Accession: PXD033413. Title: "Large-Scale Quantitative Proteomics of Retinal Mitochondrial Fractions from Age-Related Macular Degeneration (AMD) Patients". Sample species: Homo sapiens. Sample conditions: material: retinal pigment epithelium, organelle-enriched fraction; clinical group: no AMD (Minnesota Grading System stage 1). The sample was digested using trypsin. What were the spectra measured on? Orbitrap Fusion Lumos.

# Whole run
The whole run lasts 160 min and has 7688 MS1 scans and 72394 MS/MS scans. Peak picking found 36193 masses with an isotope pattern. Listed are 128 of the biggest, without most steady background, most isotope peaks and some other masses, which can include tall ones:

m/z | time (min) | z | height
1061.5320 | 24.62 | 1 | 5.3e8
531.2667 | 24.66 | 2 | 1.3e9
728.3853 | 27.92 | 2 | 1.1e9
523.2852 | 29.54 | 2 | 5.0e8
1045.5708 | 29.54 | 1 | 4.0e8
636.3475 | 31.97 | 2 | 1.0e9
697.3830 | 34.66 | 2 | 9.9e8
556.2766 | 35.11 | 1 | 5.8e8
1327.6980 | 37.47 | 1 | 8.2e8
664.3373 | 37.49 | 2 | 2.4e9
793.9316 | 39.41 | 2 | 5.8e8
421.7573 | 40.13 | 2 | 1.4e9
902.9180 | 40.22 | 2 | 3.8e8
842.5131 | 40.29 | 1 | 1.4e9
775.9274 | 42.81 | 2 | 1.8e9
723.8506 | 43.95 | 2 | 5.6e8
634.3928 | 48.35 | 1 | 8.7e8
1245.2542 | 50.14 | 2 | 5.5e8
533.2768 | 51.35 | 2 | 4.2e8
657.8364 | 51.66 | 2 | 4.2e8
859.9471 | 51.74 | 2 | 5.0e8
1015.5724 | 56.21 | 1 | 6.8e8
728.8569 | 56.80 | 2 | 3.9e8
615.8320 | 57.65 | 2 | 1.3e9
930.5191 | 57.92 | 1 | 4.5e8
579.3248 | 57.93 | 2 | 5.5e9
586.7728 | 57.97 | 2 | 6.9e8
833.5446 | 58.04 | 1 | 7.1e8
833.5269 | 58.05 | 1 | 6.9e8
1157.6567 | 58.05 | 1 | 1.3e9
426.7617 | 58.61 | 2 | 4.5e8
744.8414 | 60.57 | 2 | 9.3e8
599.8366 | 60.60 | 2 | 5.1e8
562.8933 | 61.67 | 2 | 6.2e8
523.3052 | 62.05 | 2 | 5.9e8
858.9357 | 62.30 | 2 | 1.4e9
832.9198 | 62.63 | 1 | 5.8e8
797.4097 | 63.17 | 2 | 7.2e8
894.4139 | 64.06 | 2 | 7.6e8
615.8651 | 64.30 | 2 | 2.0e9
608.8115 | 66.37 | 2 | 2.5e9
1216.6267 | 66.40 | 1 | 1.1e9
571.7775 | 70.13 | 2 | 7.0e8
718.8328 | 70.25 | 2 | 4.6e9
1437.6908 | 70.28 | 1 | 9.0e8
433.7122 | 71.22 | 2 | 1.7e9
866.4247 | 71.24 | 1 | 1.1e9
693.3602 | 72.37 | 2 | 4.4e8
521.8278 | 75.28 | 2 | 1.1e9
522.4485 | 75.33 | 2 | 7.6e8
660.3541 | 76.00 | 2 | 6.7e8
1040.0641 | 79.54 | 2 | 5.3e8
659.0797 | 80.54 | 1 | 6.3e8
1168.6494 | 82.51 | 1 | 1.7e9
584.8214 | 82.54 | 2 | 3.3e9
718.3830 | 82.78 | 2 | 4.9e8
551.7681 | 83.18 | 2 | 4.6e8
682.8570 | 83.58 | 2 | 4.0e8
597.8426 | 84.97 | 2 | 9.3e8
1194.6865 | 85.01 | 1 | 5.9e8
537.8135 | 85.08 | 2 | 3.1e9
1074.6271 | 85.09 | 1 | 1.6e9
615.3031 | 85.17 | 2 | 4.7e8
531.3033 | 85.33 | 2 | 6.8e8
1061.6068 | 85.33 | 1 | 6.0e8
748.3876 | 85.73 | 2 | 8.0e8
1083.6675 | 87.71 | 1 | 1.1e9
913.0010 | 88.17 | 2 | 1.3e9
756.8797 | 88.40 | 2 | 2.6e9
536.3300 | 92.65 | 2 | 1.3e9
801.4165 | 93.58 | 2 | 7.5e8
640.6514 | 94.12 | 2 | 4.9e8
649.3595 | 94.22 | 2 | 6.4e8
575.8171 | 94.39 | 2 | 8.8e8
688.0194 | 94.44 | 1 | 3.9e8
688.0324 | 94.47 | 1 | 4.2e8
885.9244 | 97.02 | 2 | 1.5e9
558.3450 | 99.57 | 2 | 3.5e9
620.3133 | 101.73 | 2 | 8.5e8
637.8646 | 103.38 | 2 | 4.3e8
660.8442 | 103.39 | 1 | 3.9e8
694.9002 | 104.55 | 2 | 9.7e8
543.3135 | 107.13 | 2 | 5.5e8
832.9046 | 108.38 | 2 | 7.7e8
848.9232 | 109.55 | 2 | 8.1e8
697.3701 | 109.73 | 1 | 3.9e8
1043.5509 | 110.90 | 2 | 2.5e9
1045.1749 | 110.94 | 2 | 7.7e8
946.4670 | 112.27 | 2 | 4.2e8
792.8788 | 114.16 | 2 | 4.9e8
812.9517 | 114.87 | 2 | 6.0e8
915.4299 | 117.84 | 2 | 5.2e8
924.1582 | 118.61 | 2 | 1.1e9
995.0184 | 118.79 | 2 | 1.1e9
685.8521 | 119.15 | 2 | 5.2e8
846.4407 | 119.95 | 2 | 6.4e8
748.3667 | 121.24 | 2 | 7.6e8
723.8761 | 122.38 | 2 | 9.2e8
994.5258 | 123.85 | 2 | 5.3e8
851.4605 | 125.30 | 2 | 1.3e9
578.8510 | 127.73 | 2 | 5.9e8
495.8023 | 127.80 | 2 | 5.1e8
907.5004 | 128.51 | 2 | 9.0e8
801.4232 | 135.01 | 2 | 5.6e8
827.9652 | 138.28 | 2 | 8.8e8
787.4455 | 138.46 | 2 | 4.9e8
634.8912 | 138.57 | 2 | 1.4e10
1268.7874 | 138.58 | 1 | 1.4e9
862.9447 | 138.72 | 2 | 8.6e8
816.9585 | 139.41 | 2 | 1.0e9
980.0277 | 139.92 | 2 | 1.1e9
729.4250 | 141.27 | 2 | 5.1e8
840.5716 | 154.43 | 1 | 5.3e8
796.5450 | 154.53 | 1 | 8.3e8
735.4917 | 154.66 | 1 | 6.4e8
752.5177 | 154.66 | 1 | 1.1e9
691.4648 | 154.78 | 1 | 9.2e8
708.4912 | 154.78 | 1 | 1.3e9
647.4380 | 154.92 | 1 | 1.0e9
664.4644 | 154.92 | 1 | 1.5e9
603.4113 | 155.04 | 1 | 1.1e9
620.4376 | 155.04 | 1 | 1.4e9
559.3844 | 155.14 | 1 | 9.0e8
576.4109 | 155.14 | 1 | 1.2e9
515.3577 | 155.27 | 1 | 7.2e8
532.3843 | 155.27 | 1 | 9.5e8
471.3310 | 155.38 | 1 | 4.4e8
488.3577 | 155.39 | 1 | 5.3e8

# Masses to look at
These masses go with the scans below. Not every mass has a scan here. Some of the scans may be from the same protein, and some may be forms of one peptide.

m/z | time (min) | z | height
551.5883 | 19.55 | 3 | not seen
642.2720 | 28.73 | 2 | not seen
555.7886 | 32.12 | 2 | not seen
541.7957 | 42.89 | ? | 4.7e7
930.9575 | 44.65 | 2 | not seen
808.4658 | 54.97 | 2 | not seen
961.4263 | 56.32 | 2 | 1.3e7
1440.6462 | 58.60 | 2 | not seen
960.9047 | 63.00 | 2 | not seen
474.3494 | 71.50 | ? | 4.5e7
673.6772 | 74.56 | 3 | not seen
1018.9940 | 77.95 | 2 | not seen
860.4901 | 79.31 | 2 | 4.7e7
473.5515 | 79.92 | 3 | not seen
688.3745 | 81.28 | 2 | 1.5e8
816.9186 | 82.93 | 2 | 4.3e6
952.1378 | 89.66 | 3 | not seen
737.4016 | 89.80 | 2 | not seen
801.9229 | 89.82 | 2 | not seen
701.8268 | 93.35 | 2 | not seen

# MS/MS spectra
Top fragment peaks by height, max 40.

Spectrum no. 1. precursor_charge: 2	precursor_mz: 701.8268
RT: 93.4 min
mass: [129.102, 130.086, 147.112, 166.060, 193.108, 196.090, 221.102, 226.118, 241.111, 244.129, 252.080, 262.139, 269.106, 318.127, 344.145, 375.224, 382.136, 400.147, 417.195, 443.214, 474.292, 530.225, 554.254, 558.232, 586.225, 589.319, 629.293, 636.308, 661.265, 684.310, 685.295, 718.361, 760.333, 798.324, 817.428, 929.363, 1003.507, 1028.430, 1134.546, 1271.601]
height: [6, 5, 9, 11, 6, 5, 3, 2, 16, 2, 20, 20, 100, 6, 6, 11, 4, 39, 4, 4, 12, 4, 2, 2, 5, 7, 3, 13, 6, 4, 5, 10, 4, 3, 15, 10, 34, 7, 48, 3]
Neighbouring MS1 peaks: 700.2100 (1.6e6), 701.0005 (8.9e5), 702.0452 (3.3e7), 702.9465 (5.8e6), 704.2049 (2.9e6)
Assignments: {"147.11": "y1", "262.14": "y2", "375.22": "y3", "474.29": "y4", "589.32": "y5", "718.36": "y6", "817.43": "y7", "1003.51": "y8", "1134.55": "y9", "1271.60": "y10", "636.31": "y10(2+)", "269.11": "b2", "400.15": "b3", "586.23": "b4", "685.30": "b5", "929.36": "b7", "1028.43": "b8", "129.10": "y1-18", "130.09": "y1-17", "244.13": "y2-18", "382.14": "b3-18", "241.11": "a2", "558.23": "a4", "318.13": "internal MW", "344.15": "internal VED", "417.20": "internal MWV", "443.21": "internal VEDV", "530.23": "internal WVED", "554.25": "internal HMWV"}
Peptide: MHMWVEDVLDK
Conf.: high, 99%
Source protein: Prenylcysteine oxidase 1 (PCYOX1, Q9UHG3)

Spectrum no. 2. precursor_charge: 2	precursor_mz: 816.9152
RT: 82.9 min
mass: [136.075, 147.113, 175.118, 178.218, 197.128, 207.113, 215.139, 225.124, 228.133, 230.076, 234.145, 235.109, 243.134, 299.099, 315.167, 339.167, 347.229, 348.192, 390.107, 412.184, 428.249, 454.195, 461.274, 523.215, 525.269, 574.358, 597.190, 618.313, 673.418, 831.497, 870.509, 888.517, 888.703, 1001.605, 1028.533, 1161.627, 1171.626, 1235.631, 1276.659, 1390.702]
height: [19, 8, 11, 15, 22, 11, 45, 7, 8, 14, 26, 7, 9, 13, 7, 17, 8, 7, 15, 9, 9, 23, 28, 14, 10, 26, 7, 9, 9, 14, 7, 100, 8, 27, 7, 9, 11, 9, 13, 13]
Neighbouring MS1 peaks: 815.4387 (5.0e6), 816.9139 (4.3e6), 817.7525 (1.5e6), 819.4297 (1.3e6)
Assignments: {"147.11": "y1", "234.15": "y2", "347.23": "y3", "461.27": "y4", "574.36": "y5", "673.42": "y6", "831.50": "y8", "888.52": "y9", "1001.61": "y10", "1161.63": "y11", "1276.66": "y12", "1390.70": "y13", "243.13": "b2", "870.51": "y9-18", "225.12": "b2-18", "339.17": "b3-18", "454.20": "b4-18", "215.14": "a2", "228.13": "internal IN", "230.08": "internal ND", "315.17": "internal NIS", "390.11": "internal NDC[Carbamidomethyl]", "428.25": "internal TVLN"}
Peptide: EINDC[Carbamidomethyl]IGGTVLNISK
Conf.: high, 99%
Source protein: Ribosomal L1 domain-containing protein 1 (RSL1D1, O76021)

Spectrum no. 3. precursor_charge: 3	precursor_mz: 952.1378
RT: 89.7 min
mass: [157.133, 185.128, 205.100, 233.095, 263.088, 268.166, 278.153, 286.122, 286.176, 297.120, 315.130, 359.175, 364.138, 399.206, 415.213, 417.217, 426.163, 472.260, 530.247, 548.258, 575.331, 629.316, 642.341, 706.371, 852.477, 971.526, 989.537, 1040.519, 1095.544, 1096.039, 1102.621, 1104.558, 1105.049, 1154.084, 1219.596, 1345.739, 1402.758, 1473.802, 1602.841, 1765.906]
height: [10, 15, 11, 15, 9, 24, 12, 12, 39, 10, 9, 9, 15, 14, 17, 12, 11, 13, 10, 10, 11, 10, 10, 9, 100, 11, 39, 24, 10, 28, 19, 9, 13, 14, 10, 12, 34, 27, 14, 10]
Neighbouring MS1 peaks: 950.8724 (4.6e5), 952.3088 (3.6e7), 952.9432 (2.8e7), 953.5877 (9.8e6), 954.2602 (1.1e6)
Assignments: {"278.15": "y2", "415.21": "y3", "642.34": "y5", "852.48": "y7", "989.54": "y8", "1102.62": "y9", "1345.74": "y12", "1402.76": "y13", "1473.80": "y14", "1602.84": "y15", "1765.91": "y16", "1040.52": "y19(2+)", "1154.08": "y21(2+)", "1219.60": "y22(2+)", "185.13": "b2", "286.18": "b3", "417.22": "b4", "548.26": "b5", "1095.54": "y20-18(2+)", "1096.04": "y20-17(2+)", "268.17": "b3-18", "399.21": "b4-18", "530.25": "b5-18", "629.32": "b6-18", "157.13": "a2", "205.10": "internal TM-28", "233.10": "internal TM", "263.09": "internal MM", "297.12": "internal GQE-18", "315.13": "internal GQE", "359.18": "internal MVQ", "364.14": "internal TMM", "575.33": "internal PLNLH", "706.37": "internal PLNLHM"}
Peptide: LATMMVQGQEYEAGGSVIHPLNLHMK
Conf.: high, 99%
Source protein: Prenylcysteine oxidase 1 (PCYOX1, Q9UHG3)

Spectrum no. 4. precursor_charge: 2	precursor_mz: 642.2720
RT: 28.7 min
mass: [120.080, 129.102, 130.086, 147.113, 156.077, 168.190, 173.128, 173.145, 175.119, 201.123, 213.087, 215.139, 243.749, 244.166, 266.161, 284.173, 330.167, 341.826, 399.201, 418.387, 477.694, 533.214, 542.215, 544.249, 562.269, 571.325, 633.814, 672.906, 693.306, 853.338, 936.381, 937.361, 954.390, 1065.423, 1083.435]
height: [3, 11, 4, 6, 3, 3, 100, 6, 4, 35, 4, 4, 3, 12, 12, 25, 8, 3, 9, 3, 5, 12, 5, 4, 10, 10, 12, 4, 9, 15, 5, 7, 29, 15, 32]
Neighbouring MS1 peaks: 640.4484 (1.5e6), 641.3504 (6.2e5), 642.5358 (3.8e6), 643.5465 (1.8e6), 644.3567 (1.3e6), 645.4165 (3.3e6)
Assignments: {"147.11": "y1", "284.17": "y2", "399.20": "y3", "562.27": "y4", "693.31": "y5", "853.34": "y6", "954.39": "y7", "477.69": "y7(2+)", "1083.44": "y8", "542.22": "y8(2+)", "201.12": "b2", "330.17": "b3", "129.10": "y1-18", "130.09": "y1-17", "266.16": "y2-18", "544.25": "y4-18", "936.38": "y7-18", "937.36": "y7-17", "1065.42": "y8-18", "533.21": "y8-18(2+)", "173.13": "a2"}
Peptide: SLETC[Carbamidomethyl]MYDHK
Conf.: high, 99%
Source protein: Cytoplasmic dynein 1 heavy chain 1 (DYNC1H1, Q14204)

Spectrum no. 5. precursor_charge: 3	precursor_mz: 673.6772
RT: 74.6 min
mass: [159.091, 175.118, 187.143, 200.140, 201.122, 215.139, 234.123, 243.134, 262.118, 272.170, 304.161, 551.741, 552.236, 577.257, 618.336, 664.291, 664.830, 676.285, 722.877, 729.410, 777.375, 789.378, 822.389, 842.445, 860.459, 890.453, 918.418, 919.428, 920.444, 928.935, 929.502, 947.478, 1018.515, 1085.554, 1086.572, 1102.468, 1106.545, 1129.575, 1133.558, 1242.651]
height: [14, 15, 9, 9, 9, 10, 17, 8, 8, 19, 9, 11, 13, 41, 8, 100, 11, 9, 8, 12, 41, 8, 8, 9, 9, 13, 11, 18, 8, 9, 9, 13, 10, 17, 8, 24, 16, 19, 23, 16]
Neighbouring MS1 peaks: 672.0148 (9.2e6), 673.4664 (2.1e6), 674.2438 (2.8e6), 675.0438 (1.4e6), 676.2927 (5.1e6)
Assignments: {"175.12": "y1", "304.16": "y2", "577.26": "y5", "664.29": "y6", "777.38": "y7", "890.45": "y8", "947.48": "y9", "200.14": "b2", "1129.58": "b11", "1242.65": "b12", "187.14": "internal LT-28", "201.12": "internal LS", "215.14": "internal LT", "243.13": "internal LE"}
Peptide: AKEALELTDTGLLSGSEER
Conf.: fairly high, 90%
Source protein: Cytoplasmic dynein 1 heavy chain 1 (DYNC1H1, Q14204)

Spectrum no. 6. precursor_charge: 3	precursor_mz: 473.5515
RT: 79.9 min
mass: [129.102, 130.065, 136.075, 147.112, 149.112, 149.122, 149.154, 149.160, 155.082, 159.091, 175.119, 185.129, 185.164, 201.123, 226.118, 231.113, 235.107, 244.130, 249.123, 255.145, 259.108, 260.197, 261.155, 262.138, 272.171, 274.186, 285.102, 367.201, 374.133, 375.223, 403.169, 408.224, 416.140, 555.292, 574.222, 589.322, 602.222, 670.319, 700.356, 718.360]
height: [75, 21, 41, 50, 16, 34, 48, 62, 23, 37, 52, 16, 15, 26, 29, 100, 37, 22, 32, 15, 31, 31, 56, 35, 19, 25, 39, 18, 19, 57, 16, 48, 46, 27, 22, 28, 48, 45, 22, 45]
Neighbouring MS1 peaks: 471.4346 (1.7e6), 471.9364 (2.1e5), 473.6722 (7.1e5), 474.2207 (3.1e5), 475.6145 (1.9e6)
Against scan 1, this peptide measures about 15.99 Da heavier. Shared peaks include scan 1's y1, y2, y3, y5 and y6. Shifted by that mass: that scan's b2 to 285.10, b3 to 416.14, b4 to 602.22.
Assignments: {"147.11": "y1", "262.14": "y2", "375.22": "y3", "589.32": "y5", "718.36": "y6", "285.10": "b2", "416.14": "b3", "602.22": "b4", "129.10": "y1-18", "244.13": "y2-18", "700.36": "y6-18", "574.22": "a4", "159.09": "imm(W)"}
Peptide: M[Oxidation]HMWVEDVLDK
Conf.: high, 98%
Source protein: Prenylcysteine oxidase 1 (PCYOX1, Q9UHG3)

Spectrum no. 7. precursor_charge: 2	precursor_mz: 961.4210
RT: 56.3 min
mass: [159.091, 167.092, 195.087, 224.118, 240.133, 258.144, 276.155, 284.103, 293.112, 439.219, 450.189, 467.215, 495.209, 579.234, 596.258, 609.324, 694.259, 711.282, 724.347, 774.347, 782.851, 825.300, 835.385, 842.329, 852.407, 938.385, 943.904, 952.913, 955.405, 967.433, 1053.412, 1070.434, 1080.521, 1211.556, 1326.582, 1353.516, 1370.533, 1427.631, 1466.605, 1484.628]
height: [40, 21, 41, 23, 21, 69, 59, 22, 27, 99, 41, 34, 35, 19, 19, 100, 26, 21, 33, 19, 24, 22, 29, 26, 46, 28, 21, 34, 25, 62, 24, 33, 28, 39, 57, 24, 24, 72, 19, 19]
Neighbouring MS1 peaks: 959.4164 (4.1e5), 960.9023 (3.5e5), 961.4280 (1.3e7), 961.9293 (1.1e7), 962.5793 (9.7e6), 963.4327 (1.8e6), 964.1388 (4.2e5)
Assignments: {"276.16": "y2", "439.22": "y3", "609.32": "y5", "724.35": "y6", "852.41": "y7", "967.43": "y8", "1080.52": "y9", "1211.56": "y10", "1326.58": "y11", "1427.63": "y12", "782.85": "y13(2+)", "495.21": "b4", "596.26": "b5", "711.28": "b6", "842.33": "b7", "955.41": "b8", "1070.43": "b9", "1370.53": "b12", "258.14": "y2-18", "835.39": "y7-17", "284.10": "b2-17", "579.23": "b5-17", "694.26": "b6-17", "825.30": "b7-17", "938.39": "b8-17", "1053.41": "b9-17", "1353.52": "b12-17", "1466.61": "b13-17", "467.22": "a4", "952.91": "precursor-17(2+)", "167.09": "internal GH-28", "195.09": "internal GH", "293.11": "internal YE", "159.09": "imm(W)"}
Peptide: WNGHTDMIDQDGLYEK
Conf.: high, 99%
Source protein: Prenylcysteine oxidase 1 (PCYOX1, Q9UHG3)

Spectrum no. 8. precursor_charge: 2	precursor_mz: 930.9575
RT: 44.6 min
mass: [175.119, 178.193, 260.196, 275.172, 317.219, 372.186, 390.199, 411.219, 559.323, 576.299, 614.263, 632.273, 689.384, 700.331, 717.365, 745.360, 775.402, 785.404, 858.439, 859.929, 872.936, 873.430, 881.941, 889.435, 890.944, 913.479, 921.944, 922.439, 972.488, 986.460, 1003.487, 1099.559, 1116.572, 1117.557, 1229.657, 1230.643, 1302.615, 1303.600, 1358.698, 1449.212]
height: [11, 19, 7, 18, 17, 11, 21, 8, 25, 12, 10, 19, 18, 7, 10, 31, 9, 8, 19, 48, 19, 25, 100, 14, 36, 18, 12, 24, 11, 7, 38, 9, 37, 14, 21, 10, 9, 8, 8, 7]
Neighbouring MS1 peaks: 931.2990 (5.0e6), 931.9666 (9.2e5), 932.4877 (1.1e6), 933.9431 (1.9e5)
Assignments: {"260.20": "y2", "317.22": "y3", "559.32": "y5", "775.40": "y7", "889.44": "y8", "1003.49": "y9", "1116.57": "y10", "1229.66": "y11", "1358.70": "y12", "372.19": "b4", "632.27": "b6", "745.36": "b7", "858.44": "b8", "972.49": "b9", "1302.62": "b12", "986.46": "y9-17", "1099.56": "y10-17", "614.26": "b6-18", "717.37": "a7", "921.94": "precursor-18(2+)", "922.44": "precursor-17(2+)"}
Peptide: KGGEMEILNNTDNQGIK
Conf.: high, 99%
Source protein: Ras GTPase-activating-like protein IQGAP2 (IQGAP2, Q13576)

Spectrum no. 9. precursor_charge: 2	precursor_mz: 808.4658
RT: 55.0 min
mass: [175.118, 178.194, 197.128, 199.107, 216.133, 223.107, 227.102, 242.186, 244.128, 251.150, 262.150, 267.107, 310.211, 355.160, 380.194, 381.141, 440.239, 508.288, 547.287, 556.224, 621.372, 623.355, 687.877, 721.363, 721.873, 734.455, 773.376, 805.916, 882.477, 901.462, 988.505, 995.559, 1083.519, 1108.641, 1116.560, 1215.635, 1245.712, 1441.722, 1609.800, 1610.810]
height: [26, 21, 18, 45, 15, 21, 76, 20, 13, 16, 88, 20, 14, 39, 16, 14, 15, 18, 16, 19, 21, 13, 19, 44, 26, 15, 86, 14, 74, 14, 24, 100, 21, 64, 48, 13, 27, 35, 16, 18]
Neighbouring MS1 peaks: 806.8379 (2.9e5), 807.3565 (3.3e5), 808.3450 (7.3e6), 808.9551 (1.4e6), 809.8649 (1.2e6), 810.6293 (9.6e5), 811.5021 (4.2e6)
Assignments: {"175.12": "y1", "440.24": "y3", "882.48": "y7", "995.56": "y8", "1108.64": "y9", "1245.71": "y10", "623.36": "y10(2+)", "687.88": "y11(2+)", "242.19": "b2", "508.29": "b4", "621.37": "b5", "734.46": "b6", "380.19": "internal LEH"}
Peptide: KLEHLITELVHQR
Conf.: high, 98%
Source protein: Cytoplasmic dynein 1 heavy chain 1 (DYNC1H1, Q14204)

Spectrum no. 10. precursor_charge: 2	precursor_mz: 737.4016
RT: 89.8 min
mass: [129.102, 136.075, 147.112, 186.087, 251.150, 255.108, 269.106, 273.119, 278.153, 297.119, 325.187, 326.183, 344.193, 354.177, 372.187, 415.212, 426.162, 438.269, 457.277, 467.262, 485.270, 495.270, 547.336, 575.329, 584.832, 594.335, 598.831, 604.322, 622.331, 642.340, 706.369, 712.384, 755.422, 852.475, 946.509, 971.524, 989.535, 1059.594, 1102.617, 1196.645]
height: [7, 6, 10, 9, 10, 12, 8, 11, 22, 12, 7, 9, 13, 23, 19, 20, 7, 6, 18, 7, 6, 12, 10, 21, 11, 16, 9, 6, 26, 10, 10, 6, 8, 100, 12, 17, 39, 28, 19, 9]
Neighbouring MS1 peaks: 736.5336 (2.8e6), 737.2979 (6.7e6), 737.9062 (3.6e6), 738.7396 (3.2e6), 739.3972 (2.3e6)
Compared with scan 3, the neutral mass is about 1380.60 Da lighter. Shared peaks include that scan's y2, y3, y5, y7, y8 and y9.
Assignments: {"147.11": "y1", "278.15": "y2", "415.21": "y3", "642.34": "y5", "755.42": "y6", "852.48": "y7", "989.54": "y8", "495.27": "y8(2+)", "1102.62": "y9", "186.09": "b3", "273.12": "b4", "372.19": "b5", "485.27": "b6", "622.33": "b7", "946.51": "b10", "1059.59": "b11", "1196.65": "b12", "598.83": "b12(2+)", "129.10": "y1-18", "255.11": "b4-18", "354.18": "b5-18", "467.26": "b6-18", "604.32": "b7-18", "344.19": "a5", "457.28": "a6", "594.34": "a7", "251.15": "internal IH", "269.11": "internal HM", "325.19": "internal PLN", "438.27": "internal PLNL", "575.33": "internal PLNLH", "706.37": "internal PLNLHM"}
Peptide: AGGSVIHPLNLHMK
Conf.: high, 99%
Source protein: Prenylcysteine oxidase 1 (PCYOX1, Q9UHG3)

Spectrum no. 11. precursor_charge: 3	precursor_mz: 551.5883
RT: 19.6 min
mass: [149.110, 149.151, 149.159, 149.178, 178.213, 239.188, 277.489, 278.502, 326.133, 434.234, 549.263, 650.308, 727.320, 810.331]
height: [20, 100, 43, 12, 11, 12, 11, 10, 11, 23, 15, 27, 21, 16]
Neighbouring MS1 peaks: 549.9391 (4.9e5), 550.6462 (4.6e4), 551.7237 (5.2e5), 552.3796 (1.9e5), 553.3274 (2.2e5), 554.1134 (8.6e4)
Assignments: {"434.23": "y4", "549.26": "y5", "650.31": "y6", "810.33": "y7", "727.32": "y14(2+)"}
Peptide: AKPPSSSSTC[Carbamidomethyl]TDSATR
Conf.: fairly high, 90%
Source protein: Dysbindin (DTNBP1, Q96EV8)

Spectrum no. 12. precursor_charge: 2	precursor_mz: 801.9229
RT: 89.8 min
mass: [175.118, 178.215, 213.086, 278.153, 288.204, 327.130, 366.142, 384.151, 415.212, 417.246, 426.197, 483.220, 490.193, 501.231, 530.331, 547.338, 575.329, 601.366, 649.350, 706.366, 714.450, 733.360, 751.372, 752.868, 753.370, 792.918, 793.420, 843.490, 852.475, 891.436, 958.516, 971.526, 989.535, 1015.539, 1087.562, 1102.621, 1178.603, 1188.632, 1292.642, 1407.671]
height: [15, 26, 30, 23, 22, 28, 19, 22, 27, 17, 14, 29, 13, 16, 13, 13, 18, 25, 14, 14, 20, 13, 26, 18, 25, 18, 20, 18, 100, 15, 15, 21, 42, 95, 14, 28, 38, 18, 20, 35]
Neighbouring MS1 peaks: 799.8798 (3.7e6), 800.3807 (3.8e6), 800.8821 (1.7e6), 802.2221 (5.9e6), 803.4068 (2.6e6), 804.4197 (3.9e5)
Against scan 10, this peptide measures about 129.04 Da heavier. Shared peaks include that scan's y2, y3, y7, y8 and y9. Shifted by that mass: scan 10's b5 to 501.23 (b6 here), b7 to 751.37 (b8 here), b11 to 1188.63 (b12 here).
Assignments: {"278.15": "y2", "415.21": "y3", "852.48": "y7", "989.54": "y8", "1102.62": "y9", "501.23": "b6", "751.37": "b8", "1188.63": "b12", "384.15": "b5-18", "483.22": "b6-18", "733.36": "b8-18", "792.92": "precursor-18(2+)", "575.33": "internal PLNLH", "706.37": "internal PLNLHM", "793.42": "precursor-18(2+) M+1"}
Peptide: EAGGSVIHPLNLHMK
Conf.: fairly high, 90%
Source protein: Prenylcysteine oxidase 1 (PCYOX1, Q9UHG3)

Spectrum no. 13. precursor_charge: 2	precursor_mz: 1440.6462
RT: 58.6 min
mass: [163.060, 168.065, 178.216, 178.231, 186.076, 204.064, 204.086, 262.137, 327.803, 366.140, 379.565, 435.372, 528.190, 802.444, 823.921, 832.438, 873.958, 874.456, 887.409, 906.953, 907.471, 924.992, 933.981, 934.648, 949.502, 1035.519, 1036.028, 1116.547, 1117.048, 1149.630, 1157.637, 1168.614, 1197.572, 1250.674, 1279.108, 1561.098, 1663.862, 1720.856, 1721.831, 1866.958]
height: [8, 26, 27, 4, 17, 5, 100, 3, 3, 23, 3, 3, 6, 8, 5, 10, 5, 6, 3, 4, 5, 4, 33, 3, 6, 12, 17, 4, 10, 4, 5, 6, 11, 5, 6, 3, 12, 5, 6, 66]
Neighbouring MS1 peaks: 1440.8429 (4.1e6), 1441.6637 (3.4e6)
Assignments: {"262.14": "y2", "802.44": "y7", "949.50": "y8", "1149.63": "y10", "1250.67": "y11", "168.07": "oxonium HexNAc-2H2O", "186.08": "oxonium HexNAc-H2O", "204.09": "oxonium HexNAc", "366.14": "oxonium HexHexNAc", "528.19": "oxonium Hex2HexNAc", "832.44": "Y0(2+)", "933.98": "Y1(2+)", "1035.52": "Y2(2+)", "1116.55": "Y3(2+)", "1197.57": "Y4(2+)", "1663.86": "Y0", "1866.96": "Y1", "1036.03": "Y2(2+) M+1", "1117.05": "Y3(2+) M+1"}
Peptide: GELN[Glycan:HexNAc2Hex5]TSIFSSRPIDK
Conf.: fairly high, 90%
Source protein: Prenylcysteine oxidase 1 (PCYOX1, Q9UHG3)

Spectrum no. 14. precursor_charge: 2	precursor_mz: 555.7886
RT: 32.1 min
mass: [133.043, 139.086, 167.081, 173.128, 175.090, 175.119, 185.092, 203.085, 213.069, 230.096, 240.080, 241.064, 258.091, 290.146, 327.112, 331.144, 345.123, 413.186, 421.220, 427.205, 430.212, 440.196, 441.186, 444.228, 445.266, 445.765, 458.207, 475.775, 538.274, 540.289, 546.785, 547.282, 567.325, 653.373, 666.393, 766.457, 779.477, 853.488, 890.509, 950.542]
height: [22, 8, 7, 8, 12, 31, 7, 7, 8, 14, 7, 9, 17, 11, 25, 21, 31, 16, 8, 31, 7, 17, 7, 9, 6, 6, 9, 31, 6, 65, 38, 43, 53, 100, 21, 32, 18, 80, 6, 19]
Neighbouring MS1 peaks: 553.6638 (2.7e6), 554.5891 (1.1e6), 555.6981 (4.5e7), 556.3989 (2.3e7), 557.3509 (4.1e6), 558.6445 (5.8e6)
Assignments: {"175.12": "y1", "290.15": "y2", "427.21": "y3", "540.29": "y4", "653.37": "y5", "766.46": "y6", "853.49": "y7", "950.54": "y8", "475.78": "y8(2+)", "258.09": "b2", "345.12": "b3", "458.21": "b4", "240.08": "b2-18", "327.11": "b3-18", "440.20": "b4-18", "133.04": "a1", "230.10": "a2", "430.21": "a4", "546.79": "precursor-18(2+)", "547.28": "precursor-17(2+)", "167.08": "internal PS-18", "185.09": "internal PS"}
Peptide: C[Carbamidomethyl]PSIILHDR
Conf.: high, 99%
Source protein: Prenylcysteine oxidase 1 (PCYOX1, Q9UHG3)

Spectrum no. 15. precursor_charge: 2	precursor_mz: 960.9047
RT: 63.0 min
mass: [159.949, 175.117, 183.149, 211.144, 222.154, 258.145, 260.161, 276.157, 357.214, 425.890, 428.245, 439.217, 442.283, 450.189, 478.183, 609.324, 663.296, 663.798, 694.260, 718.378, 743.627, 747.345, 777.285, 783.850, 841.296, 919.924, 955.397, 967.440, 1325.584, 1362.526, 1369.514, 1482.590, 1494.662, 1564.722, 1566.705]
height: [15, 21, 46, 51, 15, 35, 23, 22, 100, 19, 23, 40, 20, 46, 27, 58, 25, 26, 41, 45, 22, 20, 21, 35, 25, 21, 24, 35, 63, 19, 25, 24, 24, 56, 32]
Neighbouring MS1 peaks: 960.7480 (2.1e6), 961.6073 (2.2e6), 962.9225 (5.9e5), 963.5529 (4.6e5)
Relative to scan 7, the neutral mass is about 1.03 Da lighter. Shared peaks include scan 7's y2, y3, y5 and y8. Shifted by that mass: that scan's b7 to 841.30, b12 to 1369.51.
Assignments: {"276.16": "y2", "439.22": "y3", "609.32": "y5", "967.44": "y8", "478.18": "b4", "694.26": "b6", "841.30": "b7", "1369.51": "b12", "1482.59": "b13", "258.15": "y2-18", "450.19": "a4"}
Peptide: WN[Ammonia-loss]GHTDM[Oxidation]IDQDGLYEK
Conf.: medium, 70%
Alternative assignments: another sequence or form (very low, 30%)
Source protein: Prenylcysteine oxidase 1 (PCYOX1, Q9UHG3), if the peptide is right

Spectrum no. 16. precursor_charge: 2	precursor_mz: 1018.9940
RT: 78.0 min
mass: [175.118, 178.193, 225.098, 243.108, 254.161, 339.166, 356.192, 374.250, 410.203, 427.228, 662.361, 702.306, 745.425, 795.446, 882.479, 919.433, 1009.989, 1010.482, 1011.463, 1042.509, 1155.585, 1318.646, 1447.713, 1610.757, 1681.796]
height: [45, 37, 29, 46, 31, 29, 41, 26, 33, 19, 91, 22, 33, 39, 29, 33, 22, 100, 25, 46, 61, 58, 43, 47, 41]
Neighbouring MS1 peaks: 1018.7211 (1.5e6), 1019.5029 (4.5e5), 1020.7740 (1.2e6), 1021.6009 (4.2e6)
Assignments: {"175.12": "y1", "374.25": "y3", "745.43": "y6", "882.48": "y7", "1042.51": "y8", "1155.59": "y9", "1318.65": "y10", "1610.76": "y12", "1681.80": "y13", "243.11": "b2", "356.19": "b3", "427.23": "b4", "225.10": "b2-18", "339.17": "b3-17", "410.20": "b4-17", "702.31": "b6-17", "1009.99": "precursor-18(2+)", "1010.48": "precursor-17(2+)"}
Peptide: QNIAYEYLC[Carbamidomethyl]HLEEAKR
Conf.: high, 99%
Source protein: Ras GTPase-activating-like protein IQGAP2 (IQGAP2, Q13576)

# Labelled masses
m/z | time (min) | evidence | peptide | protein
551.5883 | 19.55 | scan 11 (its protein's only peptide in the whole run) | AKPPSSSSTC[Carbamidomethyl]TDSATR | DTNBP1 (rests on one peptide)
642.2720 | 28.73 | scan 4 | SLETC[Carbamidomethyl]MYDHK | DYNC1H1
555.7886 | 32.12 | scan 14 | C[Carbamidomethyl]PSIILHDR | PCYOX1
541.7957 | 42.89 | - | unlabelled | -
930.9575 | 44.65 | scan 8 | KGGEMEILNNTDNQGIK | IQGAP2
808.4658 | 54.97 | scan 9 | KLEHLITELVHQR | DYNC1H1
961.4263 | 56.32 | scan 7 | WNGHTDMIDQDGLYEK | PCYOX1
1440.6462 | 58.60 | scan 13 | GELN[Glycan:HexNAc2Hex5]TSIFSSRPIDK | PCYOX1
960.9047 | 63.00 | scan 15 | WN[Ammonia-loss]GHTDM[Oxidation]IDQDGLYEK (uncertain) | PCYOX1, if the peptide is right
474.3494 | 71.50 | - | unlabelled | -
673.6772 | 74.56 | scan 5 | AKEALELTDTGLLSGSEER | DYNC1H1
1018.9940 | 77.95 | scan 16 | QNIAYEYLC[Carbamidomethyl]HLEEAKR | IQGAP2
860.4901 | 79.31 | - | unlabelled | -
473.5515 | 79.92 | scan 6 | M[Oxidation]HMWVEDVLDK | PCYOX1
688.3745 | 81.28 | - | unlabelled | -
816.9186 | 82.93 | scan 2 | EINDC[Carbamidomethyl]IGGTVLNISK | RSL1D1
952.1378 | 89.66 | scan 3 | LATMMVQGQEYEAGGSVIHPLNLHMK | PCYOX1
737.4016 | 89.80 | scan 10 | AGGSVIHPLNLHMK | PCYOX1
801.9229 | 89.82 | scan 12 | EAGGSVIHPLNLHMK | PCYOX1
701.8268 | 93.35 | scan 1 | MHMWVEDVLDK | PCYOX1

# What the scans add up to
- Scans 1, 3, 6, 7, 10, 12, 13 and 14: 7 peptides of Prenylcysteine oxidase 1 (PCYOX1, Q9UHG3). These scans cover residues 75-100, 152-162, 350-364, 445-453 and 485-500 of its 505 residues. Scan 15 may belong here too.
- Scans 4, 5 and 9: 3 peptides of Cytoplasmic dynein 1 heavy chain 1 (DYNC1H1, Q14204). These scans cover residues 863-872, 1300-1318 and 1807-1819 of its 4646 residues.
- Scans 8 and 16: 2 peptides of Ras GTPase-activating-like protein IQGAP2 (IQGAP2, Q13576). These scans cover residues 34-49 and 856-872 of its 1575 residues.